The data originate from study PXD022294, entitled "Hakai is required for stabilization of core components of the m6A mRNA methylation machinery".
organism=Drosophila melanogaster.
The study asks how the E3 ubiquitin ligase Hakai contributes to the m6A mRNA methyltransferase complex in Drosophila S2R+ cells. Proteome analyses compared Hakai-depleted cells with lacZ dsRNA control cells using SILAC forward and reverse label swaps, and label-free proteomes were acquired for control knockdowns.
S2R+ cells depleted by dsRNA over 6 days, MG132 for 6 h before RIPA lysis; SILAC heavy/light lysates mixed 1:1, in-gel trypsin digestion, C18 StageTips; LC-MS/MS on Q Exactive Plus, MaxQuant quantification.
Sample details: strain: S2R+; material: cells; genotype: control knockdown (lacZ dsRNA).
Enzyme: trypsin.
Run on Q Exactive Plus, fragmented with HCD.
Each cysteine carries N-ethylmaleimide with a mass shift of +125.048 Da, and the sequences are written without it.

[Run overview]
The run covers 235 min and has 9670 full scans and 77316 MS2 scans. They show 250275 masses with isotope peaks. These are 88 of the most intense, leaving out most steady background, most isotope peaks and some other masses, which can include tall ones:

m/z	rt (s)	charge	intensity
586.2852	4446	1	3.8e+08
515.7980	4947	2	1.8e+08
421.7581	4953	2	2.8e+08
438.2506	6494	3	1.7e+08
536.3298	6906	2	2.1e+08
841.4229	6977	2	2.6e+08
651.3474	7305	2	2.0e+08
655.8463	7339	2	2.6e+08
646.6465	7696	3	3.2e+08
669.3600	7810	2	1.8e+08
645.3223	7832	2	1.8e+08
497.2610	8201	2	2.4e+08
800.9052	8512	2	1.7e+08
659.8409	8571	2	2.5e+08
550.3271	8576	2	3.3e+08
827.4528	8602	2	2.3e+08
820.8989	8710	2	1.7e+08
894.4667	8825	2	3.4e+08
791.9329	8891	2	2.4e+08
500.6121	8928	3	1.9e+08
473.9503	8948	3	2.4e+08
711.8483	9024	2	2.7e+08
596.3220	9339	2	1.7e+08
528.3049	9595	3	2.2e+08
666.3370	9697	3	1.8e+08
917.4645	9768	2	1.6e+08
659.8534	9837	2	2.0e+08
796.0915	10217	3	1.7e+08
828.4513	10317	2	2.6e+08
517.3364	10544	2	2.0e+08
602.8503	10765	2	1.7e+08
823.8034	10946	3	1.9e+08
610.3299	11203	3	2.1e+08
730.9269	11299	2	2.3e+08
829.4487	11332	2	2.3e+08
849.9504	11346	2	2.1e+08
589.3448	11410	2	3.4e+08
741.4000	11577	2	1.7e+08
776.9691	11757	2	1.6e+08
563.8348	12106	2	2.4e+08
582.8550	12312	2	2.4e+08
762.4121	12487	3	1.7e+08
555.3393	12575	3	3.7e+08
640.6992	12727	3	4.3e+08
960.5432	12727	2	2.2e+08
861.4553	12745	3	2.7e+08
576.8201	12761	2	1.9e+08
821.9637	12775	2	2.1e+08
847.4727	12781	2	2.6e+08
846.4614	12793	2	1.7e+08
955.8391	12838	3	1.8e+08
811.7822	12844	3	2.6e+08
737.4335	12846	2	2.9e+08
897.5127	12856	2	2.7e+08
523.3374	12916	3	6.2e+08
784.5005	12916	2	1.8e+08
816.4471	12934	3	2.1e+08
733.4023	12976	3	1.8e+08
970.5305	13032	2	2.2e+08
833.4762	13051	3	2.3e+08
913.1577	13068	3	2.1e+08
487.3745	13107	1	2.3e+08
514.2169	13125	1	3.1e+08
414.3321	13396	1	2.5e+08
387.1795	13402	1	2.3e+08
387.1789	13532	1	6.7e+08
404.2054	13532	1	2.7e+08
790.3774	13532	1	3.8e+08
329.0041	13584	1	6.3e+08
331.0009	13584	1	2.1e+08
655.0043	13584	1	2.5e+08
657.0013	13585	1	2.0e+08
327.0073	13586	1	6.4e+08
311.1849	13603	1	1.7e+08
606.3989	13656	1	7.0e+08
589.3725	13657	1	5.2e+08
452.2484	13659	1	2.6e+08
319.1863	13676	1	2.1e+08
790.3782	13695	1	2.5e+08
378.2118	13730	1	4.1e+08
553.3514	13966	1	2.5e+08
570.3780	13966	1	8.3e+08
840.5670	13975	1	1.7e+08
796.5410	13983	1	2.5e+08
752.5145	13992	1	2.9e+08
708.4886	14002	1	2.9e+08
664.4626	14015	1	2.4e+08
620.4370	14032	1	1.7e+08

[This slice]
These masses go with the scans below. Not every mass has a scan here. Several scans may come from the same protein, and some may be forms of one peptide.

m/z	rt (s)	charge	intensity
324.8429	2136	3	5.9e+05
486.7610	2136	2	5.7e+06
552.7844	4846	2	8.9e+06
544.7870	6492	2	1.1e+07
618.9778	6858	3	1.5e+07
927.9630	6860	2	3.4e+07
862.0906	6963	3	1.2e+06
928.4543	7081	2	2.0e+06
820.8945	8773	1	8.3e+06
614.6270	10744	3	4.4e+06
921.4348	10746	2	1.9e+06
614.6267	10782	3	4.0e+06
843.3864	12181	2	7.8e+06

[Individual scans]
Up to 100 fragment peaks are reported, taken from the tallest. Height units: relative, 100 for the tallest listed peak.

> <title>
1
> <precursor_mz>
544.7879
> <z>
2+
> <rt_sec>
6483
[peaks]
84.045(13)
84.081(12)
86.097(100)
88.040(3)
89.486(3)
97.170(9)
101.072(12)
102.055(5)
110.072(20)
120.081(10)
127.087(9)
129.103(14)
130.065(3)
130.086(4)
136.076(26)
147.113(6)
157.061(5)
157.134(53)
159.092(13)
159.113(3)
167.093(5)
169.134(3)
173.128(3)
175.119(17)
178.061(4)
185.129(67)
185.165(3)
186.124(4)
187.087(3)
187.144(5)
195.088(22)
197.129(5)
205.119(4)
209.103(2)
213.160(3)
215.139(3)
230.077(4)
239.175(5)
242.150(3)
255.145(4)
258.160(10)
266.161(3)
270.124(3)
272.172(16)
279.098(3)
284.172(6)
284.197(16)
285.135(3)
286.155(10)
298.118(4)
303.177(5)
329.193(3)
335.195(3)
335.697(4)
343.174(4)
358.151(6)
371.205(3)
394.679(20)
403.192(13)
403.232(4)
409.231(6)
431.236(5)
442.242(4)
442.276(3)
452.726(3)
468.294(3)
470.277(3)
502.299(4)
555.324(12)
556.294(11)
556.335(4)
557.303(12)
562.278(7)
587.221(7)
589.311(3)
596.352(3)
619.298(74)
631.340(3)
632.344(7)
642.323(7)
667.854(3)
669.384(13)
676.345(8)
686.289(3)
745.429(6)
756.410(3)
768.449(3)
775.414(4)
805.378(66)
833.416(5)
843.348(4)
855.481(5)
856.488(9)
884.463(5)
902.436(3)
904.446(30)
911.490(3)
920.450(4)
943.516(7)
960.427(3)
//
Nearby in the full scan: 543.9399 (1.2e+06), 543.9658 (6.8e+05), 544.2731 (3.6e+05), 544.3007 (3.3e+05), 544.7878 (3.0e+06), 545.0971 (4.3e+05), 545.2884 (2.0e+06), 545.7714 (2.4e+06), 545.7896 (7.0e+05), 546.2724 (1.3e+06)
ID: AIVWGMQQR
Chance of being right: 99%
Source protein: ATP-citrate synthase (Acly, Q7KN85)
Peak labels: 175.119 y1, 303.177 y2, 431.236 y3, 562.278 y4, 619.298 y5, 805.378 y6, 403.192 y6 2+, 904.446 y7, 452.726 y7 2+, 185.129 b2, 284.197 b3, 470.277 b4, 286.155 y2-NH3, 394.679 y6-NH3 2+, 157.134 a2, 185.165 int. IV-CO, 213.160 int. IV, 343.174 int. VWG, 84.045 imm(Q-NH3), 86.097 imm(L/I), 101.072 imm(Q), 159.092 imm(W)
Probably co-isolated: EWVSM(+15.99)LGPR [z=2] - 272.172 y2, 329.193 y3, 442.276 y4, 589.311 y5, 676.345 y6, 775.414 y7

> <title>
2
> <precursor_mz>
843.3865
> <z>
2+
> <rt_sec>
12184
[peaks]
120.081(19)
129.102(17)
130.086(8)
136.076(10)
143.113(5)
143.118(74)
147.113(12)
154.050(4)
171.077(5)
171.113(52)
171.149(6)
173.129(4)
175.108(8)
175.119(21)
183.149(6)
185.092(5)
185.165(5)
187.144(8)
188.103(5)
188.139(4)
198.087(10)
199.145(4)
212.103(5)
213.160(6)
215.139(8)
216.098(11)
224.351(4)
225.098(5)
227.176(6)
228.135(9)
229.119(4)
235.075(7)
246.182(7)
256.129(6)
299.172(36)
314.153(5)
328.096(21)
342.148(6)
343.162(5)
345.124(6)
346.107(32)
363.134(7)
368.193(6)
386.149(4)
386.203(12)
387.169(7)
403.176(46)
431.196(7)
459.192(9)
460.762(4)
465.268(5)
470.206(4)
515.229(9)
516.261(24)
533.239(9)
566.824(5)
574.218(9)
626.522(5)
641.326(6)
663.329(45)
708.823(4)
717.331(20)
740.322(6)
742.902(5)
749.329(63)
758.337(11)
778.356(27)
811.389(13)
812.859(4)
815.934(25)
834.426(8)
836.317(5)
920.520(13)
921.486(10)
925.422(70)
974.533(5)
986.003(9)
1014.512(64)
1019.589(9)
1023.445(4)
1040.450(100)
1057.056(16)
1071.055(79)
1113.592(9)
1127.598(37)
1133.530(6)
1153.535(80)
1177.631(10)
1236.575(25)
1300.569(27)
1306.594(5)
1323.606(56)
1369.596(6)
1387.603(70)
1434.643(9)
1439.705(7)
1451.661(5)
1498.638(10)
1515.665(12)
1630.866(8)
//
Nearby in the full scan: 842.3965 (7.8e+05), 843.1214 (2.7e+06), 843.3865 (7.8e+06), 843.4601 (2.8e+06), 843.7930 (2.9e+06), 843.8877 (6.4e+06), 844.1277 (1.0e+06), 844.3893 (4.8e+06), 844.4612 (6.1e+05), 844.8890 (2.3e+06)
ID: AVQSM(+15.99)LDFDFICR
Chance of being right: 99%
Source protein: ATP-citrate synthase (Acly, Q7KN85)
Peak labels: 175.119 y1, 403.176 y2, 516.261 y3, 663.329 y4, 778.356 y5, 925.422 y6, 1040.450 y7, 1153.535 y8, 1300.569 y9, 1387.603 y10, 1515.665 y11, 758.337 y11 2+, 171.113 b2, 299.172 b3, 386.203 b4, 533.239 b5, 1023.445 b9, 386.149 y2-NH3, 1236.575 y9-CH4SO, 1323.606 y10-CH4SO, 1369.596 y10-H2O, 1451.661 y11-CH4SO, 1498.638 y11-NH3, 749.329 y11-H2O 2+, 368.193 b4-H2O, 515.229 b5-H2O, 143.118 a2, 811.389 parent-CH4SO 2+, 188.103 int. QS-CO, 198.087 int. QS-H2O, 216.098 int. QS, 228.135 int. VQ, 229.119 int. LD, 235.075 int. SM(+15.99), 314.153 int. IC-CO, 342.148 int. IC, 345.124 int. QSM(+15.99)-H2O, 363.134 int. QSM(+15.99), 120.081 imm(F)

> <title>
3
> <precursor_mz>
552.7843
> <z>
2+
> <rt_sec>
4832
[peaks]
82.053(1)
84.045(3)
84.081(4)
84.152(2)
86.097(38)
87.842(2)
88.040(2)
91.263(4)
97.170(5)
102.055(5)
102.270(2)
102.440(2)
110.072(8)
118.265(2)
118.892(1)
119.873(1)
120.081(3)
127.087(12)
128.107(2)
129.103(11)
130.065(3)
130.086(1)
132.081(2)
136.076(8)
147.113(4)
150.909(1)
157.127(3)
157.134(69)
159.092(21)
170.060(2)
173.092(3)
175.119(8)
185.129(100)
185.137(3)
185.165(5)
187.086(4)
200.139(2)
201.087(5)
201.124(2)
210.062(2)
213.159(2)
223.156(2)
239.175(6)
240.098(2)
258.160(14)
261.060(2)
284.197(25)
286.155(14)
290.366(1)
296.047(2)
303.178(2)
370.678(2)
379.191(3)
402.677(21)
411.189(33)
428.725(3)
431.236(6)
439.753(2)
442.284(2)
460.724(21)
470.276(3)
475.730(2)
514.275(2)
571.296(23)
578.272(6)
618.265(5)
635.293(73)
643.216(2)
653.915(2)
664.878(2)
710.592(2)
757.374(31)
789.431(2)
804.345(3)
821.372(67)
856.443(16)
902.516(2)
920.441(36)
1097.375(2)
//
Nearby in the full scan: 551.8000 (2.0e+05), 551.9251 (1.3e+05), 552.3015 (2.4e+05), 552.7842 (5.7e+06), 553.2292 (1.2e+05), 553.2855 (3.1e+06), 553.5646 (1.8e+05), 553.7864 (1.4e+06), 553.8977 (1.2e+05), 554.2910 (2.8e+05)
Relative to scan 1, the neutral mass is about 15.99 Da heavier. The peaks in common include scan 1's b2, b3, b4, y1, y2 and y3. Moved by the same mass, divided by the ion's charge: that scan's y4 to 578.272, y5 to 635.293, y6 to 821.372, y6 2+ to 411.189, y7 to 920.441.
ID: AIVWGM(+15.99)QQR
Chance of being right: 99%
Source protein: ATP-citrate synthase (Acly, Q7KN85)
Peak labels: 175.119 y1, 303.178 y2, 431.236 y3, 578.272 y4, 635.293 y5, 821.372 y6, 411.189 y6 2+, 920.441 y7, 460.724 y7 2+, 185.129 b2, 284.197 b3, 470.276 b4, 514.275 y4-CH4SO, 571.296 y5-CH4SO, 618.265 y5-NH3, 757.374 y6-CH4SO, 804.345 y6-NH3, 379.191 y6-CH4SO 2+, 402.677 y6-NH3 2+, 856.443 y7-CH4SO, 428.725 y7-CH4SO 2+, 157.134 a2, 442.284 a4, 185.165 int. IV-CO, 213.159 int. IV, 258.160 int. VW-CO, 286.155 int. VW, 84.045 imm(Q-NH3), 86.097 imm(L/I), 159.092 imm(W)

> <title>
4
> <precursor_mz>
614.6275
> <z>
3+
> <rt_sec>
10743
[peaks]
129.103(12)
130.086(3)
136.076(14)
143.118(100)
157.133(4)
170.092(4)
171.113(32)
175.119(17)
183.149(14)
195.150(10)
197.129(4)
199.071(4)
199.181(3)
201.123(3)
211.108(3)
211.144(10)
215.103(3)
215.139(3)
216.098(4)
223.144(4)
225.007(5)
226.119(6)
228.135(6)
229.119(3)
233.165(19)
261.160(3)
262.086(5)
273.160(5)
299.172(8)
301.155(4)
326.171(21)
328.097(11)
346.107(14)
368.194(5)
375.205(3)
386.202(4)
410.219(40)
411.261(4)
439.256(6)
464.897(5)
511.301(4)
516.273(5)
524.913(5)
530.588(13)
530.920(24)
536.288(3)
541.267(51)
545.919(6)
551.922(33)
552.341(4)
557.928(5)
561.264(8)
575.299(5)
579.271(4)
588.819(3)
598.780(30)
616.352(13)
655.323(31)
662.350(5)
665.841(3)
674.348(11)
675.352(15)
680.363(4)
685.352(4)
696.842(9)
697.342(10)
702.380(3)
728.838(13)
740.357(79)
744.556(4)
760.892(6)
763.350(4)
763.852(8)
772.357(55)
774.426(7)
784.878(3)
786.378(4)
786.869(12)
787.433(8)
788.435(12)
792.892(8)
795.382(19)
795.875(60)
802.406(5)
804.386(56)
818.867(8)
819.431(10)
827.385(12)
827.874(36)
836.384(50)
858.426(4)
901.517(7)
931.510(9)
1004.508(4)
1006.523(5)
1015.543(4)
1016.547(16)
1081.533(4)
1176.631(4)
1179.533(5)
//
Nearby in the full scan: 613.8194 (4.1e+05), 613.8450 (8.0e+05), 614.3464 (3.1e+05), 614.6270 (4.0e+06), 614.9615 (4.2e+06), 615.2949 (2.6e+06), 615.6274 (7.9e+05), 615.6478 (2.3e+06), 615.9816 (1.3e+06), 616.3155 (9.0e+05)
Against scan 2, this peptide measures about 156.10 Da heavier. Shared peaks include scan 2's b2, b3, b4 and y1. Moved by the same mass, divided by the ion's charge: scan 2's y4 to 819.431 (y5 here), y6 to 1081.533 (y7 here), y11 2+ to 836.384 (y12 2+ here).
ID: AVQSM(+15.99)LDFDFICRR
Chance of being right: 99%
Source protein: ATP-citrate synthase (Acly, Q7KN85)
Peak labels: 175.119 y1, 819.431 y5, 410.219 y5 2+, 1081.533 y7, 541.267 y7 2+, 598.780 y8 2+, 655.323 y9 2+, 728.838 y10 2+, 772.357 y11 2+, 836.384 y12 2+, 557.928 y12 3+, 171.113 b2, 299.172 b3, 386.202 b4, 802.406 y5-NH3, 1179.533 y8-NH3, 696.842 y10-CH4SO 2+, 740.357 y11-CH4SO 2+, 763.350 y11-H2O 2+, 804.386 y12-CH4SO 2+, 827.385 y12-H2O 2+, 827.874 y12-NH3 2+, 368.194 b4-H2O, 143.118 a2, 201.123 int. LD-CO, 216.098 int. QS, 228.135 int. VQ, 229.119 int. LD, 233.165 int. FI-CO, 261.160 int. FI, 697.342 y10-CH4SO 2+ isotope

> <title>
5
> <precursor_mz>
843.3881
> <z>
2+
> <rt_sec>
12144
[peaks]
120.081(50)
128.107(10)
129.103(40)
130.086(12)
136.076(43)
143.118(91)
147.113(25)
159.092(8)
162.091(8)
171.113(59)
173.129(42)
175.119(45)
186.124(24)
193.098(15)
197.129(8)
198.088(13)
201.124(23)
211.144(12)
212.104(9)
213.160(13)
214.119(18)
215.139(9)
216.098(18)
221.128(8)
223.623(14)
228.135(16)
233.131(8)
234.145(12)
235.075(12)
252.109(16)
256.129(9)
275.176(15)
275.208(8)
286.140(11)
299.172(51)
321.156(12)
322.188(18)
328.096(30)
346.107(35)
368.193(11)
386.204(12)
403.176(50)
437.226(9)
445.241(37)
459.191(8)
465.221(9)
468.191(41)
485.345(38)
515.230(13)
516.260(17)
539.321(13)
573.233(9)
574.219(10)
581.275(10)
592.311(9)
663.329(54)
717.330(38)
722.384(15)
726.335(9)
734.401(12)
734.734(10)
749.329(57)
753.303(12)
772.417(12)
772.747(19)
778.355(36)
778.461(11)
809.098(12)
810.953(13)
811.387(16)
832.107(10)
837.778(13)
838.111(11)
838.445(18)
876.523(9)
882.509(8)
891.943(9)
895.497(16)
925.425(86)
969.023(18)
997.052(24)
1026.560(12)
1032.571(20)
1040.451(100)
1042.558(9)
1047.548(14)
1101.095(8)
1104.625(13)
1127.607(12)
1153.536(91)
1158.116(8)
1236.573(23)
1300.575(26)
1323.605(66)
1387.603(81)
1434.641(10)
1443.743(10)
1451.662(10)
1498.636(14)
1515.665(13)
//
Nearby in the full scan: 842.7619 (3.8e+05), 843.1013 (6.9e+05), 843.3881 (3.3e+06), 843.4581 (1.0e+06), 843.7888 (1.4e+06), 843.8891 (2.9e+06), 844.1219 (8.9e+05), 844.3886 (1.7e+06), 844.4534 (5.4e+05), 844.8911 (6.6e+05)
The same precursor as scan 2. Recurring here: scan 2's y4, y5, y6, y7, y8, y9, y10 and y11.
ID: AVQSM(+15.99)LDFDFICR
Chance of being right: 99%
Source protein: ATP-citrate synthase (Acly, Q7KN85)
Peak labels: 175.119 y1, 403.176 y2, 516.260 y3, 663.329 y4, 778.355 y5, 925.425 y6, 1040.451 y7, 1153.536 y8, 1300.575 y9, 1387.603 y10, 1515.665 y11, 171.113 b2, 299.172 b3, 386.204 b4, 1236.573 y9-CH4SO, 1323.605 y10-CH4SO, 1451.662 y11-CH4SO, 1498.636 y11-NH3, 749.329 y11-H2O 2+, 368.193 b4-H2O, 515.230 b5-H2O, 143.118 a2, 811.387 parent-CH4SO 2+, 198.088 int. QS-H2O, 216.098 int. QS, 228.135 int. VQ, 235.075 int. SM(+15.99), 120.081 imm(F)

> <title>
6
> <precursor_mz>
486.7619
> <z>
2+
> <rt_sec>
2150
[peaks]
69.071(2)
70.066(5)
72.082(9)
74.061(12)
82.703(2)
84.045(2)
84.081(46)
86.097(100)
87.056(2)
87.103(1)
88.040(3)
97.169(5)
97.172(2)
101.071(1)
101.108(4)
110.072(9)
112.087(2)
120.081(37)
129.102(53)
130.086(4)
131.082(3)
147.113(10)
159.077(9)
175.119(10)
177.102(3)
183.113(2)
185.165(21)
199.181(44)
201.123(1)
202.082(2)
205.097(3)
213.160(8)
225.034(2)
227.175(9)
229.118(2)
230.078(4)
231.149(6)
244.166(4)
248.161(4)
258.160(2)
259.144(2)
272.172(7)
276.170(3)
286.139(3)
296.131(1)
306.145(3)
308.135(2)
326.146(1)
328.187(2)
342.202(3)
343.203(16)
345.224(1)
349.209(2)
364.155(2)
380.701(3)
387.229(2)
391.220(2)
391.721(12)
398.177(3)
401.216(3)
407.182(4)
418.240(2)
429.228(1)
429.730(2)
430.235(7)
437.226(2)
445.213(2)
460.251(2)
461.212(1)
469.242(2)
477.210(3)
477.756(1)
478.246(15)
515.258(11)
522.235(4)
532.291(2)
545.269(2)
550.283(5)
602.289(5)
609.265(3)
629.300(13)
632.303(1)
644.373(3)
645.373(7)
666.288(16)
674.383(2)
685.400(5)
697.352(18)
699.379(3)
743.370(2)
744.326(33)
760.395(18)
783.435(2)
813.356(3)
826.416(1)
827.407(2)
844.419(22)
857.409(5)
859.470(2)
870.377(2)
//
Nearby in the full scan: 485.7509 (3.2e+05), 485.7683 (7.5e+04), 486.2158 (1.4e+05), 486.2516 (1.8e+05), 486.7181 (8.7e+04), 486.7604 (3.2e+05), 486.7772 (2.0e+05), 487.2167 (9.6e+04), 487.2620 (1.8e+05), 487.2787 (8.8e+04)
ID: KFFSNTTK
Chance of being right: 99%
Source protein: ATP-citrate synthase (Acly, Q7KN85)
Peak labels: 147.113 y1, 248.161 y2, 349.209 y3, 550.283 y5, 697.352 y6, 844.419 y7, 276.170 b2, 826.416 b7, 129.102 y1-H2O, 130.086 y1-NH3, 258.160 b2-H2O, 259.144 b2-NH3, 101.108 a1, 477.756 parent-H2O 2+, 478.246 parent-NH3 2+, 74.061 imm(T), 84.081 imm(K-NH3), 87.056 imm(N), 120.081 imm(F)

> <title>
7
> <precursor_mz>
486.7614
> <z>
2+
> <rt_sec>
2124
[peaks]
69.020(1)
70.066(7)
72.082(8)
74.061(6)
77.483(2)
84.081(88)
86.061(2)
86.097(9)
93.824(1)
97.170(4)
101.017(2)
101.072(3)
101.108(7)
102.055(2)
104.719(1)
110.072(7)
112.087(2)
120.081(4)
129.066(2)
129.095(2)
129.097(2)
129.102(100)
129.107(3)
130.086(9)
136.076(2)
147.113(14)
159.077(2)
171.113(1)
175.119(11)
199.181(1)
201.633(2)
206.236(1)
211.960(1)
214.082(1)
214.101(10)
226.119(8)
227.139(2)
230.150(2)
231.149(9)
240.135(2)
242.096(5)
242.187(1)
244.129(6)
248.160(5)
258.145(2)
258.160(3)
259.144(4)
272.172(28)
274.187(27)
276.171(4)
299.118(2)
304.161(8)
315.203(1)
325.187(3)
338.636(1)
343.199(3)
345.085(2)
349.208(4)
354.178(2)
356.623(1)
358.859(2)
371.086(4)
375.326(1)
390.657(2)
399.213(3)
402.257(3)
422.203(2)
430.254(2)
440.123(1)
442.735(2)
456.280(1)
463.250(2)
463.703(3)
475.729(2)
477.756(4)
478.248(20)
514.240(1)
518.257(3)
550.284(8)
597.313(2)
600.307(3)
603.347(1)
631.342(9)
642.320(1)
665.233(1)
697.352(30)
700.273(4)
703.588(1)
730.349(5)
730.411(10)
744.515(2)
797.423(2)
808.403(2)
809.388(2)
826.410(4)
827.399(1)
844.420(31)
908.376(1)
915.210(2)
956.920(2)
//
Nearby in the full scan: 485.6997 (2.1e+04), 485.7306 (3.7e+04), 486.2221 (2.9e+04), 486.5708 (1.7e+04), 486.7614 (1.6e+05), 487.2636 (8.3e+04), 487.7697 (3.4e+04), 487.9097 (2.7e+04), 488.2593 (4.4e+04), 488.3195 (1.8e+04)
Same precursor as scan 6 and at about the same time. Recurring here: scan 6's b2, b7, y1, y2, y3, y5, y6 and y7.
ID: KFFSNTTK
Chance of being right: 99%
Source protein: ATP-citrate synthase (Acly, Q7KN85)
Peak labels: 147.113 y1, 248.160 y2, 349.208 y3, 463.250 y4, 550.284 y5, 697.352 y6, 844.420 y7, 276.171 b2, 826.410 b7, 129.102 y1-H2O, 130.086 y1-NH3, 230.150 y2-H2O, 827.399 y7-NH3, 258.160 b2-H2O, 259.144 b2-NH3, 354.178 b6-H2O 2+, 808.403 b7-H2O, 809.388 b7-NH3, 101.108 a1, 477.756 parent-H2O 2+, 478.248 parent-NH3 2+, 74.061 imm(T), 84.081 imm(K-NH3), 120.081 imm(F)

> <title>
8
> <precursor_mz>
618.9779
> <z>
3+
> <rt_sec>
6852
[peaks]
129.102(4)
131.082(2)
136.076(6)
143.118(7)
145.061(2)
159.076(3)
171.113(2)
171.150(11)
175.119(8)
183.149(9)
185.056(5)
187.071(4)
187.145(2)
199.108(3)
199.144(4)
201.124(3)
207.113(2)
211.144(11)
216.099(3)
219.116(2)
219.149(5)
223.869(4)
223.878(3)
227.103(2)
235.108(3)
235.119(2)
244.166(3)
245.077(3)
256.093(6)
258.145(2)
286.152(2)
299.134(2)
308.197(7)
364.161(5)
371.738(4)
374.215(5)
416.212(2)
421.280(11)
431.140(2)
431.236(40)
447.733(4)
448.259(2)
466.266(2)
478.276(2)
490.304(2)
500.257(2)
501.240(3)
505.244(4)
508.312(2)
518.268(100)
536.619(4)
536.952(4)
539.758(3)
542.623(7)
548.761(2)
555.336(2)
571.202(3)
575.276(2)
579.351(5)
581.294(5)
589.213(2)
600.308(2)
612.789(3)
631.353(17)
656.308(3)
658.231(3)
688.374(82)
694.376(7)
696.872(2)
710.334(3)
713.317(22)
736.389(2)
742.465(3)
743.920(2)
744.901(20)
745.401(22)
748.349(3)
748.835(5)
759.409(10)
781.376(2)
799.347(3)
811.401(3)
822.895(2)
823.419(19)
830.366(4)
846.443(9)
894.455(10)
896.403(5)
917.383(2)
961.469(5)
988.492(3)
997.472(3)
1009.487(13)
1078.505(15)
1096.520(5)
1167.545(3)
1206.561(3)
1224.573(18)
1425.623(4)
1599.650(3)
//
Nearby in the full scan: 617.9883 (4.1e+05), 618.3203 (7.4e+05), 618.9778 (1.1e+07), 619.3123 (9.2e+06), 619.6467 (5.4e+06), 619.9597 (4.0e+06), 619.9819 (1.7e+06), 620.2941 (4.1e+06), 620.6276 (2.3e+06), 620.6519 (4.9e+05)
ID: LPPISADEADSAGISGAQR
Chance of being right: 95%
Source protein: ATP-citrate synthase (Acly, Q7KN85)
Peak labels: 175.119 y1, 374.215 y3, 431.236 y4, 518.268 y5, 631.353 y6, 688.374 y7, 759.409 y8, 846.443 y9, 961.469 y10, 822.895 y17 2+, 211.144 b2, 308.197 b3, 421.280 b4, 508.312 b5, 579.351 b6, 694.376 b7, 823.419 b8, 894.455 b9, 1009.487 b10, 1096.520 b11, 1167.545 b12, 1224.573 b13, 286.152 y2-NH3, 500.257 y5-H2O, 501.240 y5-NH3, 490.304 b5-H2O, 1078.505 b11-H2O, 1206.561 b13-H2O, 183.149 a2, 131.082 int. SA-CO, 143.118 int. GI-CO, 145.061 int. SG, 159.076 int. SA, 171.113 int. GI, 187.071 int. AD, 201.124 int. IS, 216.099 int. SAG, 245.077 int. DE, 258.145 int. GIS, 431.140 int. DEAD, 466.266 int. PPISA, 581.294 int. PPISAD

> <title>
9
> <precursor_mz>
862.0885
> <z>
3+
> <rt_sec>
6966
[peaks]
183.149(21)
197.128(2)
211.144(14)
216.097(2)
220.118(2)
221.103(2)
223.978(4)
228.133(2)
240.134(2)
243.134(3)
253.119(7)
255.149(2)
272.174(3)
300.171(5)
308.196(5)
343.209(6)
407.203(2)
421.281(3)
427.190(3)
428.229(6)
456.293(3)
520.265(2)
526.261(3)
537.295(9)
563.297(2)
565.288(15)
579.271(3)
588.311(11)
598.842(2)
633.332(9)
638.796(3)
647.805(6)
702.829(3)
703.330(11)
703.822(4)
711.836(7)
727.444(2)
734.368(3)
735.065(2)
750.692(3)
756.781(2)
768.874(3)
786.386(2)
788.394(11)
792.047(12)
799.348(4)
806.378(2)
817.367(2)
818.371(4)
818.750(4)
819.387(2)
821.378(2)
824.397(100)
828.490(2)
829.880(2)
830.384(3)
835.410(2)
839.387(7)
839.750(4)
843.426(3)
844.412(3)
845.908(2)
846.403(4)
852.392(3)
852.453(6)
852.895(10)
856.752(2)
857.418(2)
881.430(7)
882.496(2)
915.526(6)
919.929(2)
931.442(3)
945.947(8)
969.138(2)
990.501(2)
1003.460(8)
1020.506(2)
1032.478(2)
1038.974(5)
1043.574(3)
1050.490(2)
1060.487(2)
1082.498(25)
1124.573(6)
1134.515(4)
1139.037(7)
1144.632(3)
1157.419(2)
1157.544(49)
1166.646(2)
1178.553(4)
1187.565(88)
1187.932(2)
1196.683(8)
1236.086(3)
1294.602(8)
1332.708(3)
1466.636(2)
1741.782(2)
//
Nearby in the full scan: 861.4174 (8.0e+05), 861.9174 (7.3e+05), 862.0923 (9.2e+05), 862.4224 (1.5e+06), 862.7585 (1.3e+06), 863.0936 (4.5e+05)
Relative to scan 8, this peptide measures about 729.33 Da heavier. Recurring here: scan 8's b2, b3 and b4. Shifted by that mass, divided by the ion's charge: scan 8's y17 2+ to 1187.565 (y24 2+ here).
ID: LPPISADEADSAGISGAQRN(+0.98)GSSLNR
Chance of being right: 80%
Competing matches: LPPISADEADSAGISGAQ(+0.98)RNGSSLNR, 10%
Source protein: ATP-citrate synthase (Acly, Q7KN85)
Peak labels for the first candidate: 633.332 y6, 788.394 y16 2+, 845.908 y17 2+, 881.430 y18 2+, 945.947 y19 2+, 1003.460 y20 2+, 1038.974 y21 2+, 1082.498 y22 2+, 1139.037 y23 2+, 1187.565 y24 2+, 792.047 y24 3+, 1236.086 y25 2+, 824.397 y25 3+, 211.144 b2, 308.196 b3, 421.281 b4, 1178.553 y24-H2O 2+, 183.149 a2, 216.097 int. SAG, 846.403 y17 2+ isotope

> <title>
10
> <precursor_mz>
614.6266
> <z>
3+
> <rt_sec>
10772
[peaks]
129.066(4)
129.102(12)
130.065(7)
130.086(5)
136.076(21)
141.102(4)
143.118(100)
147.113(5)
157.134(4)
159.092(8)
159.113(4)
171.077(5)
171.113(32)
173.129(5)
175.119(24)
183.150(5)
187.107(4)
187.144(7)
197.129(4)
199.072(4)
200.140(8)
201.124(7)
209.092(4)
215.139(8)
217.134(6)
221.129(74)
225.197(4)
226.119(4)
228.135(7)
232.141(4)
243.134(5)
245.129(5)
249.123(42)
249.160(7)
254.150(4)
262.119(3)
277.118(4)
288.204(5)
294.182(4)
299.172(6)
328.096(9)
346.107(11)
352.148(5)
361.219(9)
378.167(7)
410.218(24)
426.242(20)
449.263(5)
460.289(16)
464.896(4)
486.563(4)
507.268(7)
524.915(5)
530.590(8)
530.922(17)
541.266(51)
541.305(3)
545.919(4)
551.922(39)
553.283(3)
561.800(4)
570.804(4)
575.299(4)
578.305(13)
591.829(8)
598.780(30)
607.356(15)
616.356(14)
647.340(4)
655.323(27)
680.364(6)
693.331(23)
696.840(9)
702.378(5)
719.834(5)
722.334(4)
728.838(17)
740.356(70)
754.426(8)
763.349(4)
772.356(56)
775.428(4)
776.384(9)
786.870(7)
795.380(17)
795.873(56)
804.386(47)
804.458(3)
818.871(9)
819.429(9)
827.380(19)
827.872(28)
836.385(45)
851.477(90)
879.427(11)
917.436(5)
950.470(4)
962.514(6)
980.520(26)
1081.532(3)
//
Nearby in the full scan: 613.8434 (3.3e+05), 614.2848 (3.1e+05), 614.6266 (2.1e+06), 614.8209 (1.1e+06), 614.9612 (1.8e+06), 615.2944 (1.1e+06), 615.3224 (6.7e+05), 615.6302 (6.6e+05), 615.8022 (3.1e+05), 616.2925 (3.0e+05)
The same precursor as scan 4 and at about the same time. Recurring here: that scan's y5 2+, y7, y7 2+, y8 2+, y9 2+, y10 2+, y11 2+ and y12 2+.
ID: AVQSM(+15.99)LDFDFICRR
Chance of being right: 99%
Source protein: ATP-citrate synthase (Acly, Q7KN85)
Peak labels: 175.119 y1, 819.429 y5, 410.218 y5 2+, 1081.532 y7, 541.266 y7 2+, 598.780 y8 2+, 655.323 y9 2+, 728.838 y10 2+, 772.356 y11 2+, 836.385 y12 2+, 171.113 b2, 299.172 b3, 917.436 y6-NH3, 696.840 y10-CH4SO 2+, 719.834 y10-H2O 2+, 740.356 y11-CH4SO 2+, 763.349 y11-H2O 2+, 804.386 y12-CH4SO 2+, 827.380 y12-H2O 2+, 827.872 y12-NH3 2+, 143.118 a2

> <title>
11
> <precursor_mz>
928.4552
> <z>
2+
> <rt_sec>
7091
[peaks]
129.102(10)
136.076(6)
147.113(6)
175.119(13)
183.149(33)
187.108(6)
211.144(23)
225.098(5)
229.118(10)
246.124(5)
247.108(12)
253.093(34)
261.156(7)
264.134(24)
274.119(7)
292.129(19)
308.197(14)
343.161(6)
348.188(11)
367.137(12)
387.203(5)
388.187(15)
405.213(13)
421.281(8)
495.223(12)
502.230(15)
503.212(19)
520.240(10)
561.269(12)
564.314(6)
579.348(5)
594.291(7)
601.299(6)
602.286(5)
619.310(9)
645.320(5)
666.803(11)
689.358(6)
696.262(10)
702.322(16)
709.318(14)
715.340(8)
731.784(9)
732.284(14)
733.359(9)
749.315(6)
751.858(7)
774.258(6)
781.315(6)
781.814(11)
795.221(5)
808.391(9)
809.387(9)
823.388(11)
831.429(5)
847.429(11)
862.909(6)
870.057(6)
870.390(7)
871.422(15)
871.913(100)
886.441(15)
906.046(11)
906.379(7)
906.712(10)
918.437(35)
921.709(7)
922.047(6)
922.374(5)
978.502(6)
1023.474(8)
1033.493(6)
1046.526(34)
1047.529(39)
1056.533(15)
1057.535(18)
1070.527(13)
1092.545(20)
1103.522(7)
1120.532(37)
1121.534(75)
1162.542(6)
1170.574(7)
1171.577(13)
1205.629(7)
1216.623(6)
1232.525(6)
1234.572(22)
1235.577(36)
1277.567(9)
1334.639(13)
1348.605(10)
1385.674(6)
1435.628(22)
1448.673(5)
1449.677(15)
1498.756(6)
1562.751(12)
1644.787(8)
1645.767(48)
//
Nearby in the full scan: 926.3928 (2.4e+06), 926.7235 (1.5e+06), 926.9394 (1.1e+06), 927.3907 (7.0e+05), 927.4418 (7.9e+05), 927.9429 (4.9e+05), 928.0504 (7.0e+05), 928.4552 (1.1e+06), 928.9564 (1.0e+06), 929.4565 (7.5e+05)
Against scan 8, this peptide measures about 0.98 Da heavier. Recurring here: that scan's b2, b3, b4, b6 and y1. Moved by the same mass, divided by the ion's charge: that scan's y7 to 689.358, y9 to 847.429, y17 2+ to 823.388.
ID: LPPISADEADSAGISGAQ(+0.98)R
Chance of being right: 90%
Source protein: ATP-citrate synthase (Acly, Q7KN85)
Peak labels: 175.119 y1, 689.358 y7, 847.429 y9, 1033.493 y11, 1162.542 y12, 1277.567 y13, 1348.605 y14, 1435.628 y15, 1645.767 y17, 823.388 y17 2+, 871.913 y18 2+, 211.144 b2, 308.197 b3, 421.281 b4, 579.348 b6, 502.230 y5-NH3, 709.318 y15-H2O 2+, 862.909 y18-H2O 2+, 183.149 a2

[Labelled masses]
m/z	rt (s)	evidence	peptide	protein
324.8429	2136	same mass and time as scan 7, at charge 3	KFFSNTTK	Acly
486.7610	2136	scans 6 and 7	KFFSNTTK	Acly
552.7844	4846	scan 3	AIVWGM(+15.99)QQR	Acly
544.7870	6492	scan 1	AIVWGMQQR	Acly
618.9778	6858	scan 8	LPPISADEADSAGISGAQR	Acly
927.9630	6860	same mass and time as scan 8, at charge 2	LPPISADEADSAGISGAQR	Acly
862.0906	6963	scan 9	LPPISADEADSAGISGAQRN(+0.98)GSSLNR (site uncertain)	Acly
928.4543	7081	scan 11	LPPISADEADSAGISGAQ(+0.98)R	Acly
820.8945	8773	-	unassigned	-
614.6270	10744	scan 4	AVQSM(+15.99)LDFDFICRR	Acly
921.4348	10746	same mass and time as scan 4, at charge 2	AVQSM(+15.99)LDFDFICRR	Acly
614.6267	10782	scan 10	AVQSM(+15.99)LDFDFICRR	Acly
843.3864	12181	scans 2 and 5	AVQSM(+15.99)LDFDFICR	Acly

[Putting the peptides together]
- Scans 1, 2, 3, 4, 5, 6, 7, 8, 9, 10 and 11: 6 peptides of ATP-citrate synthase (Acly, Q7KN85). These scans cover residues 477-533 of its 1112 residues.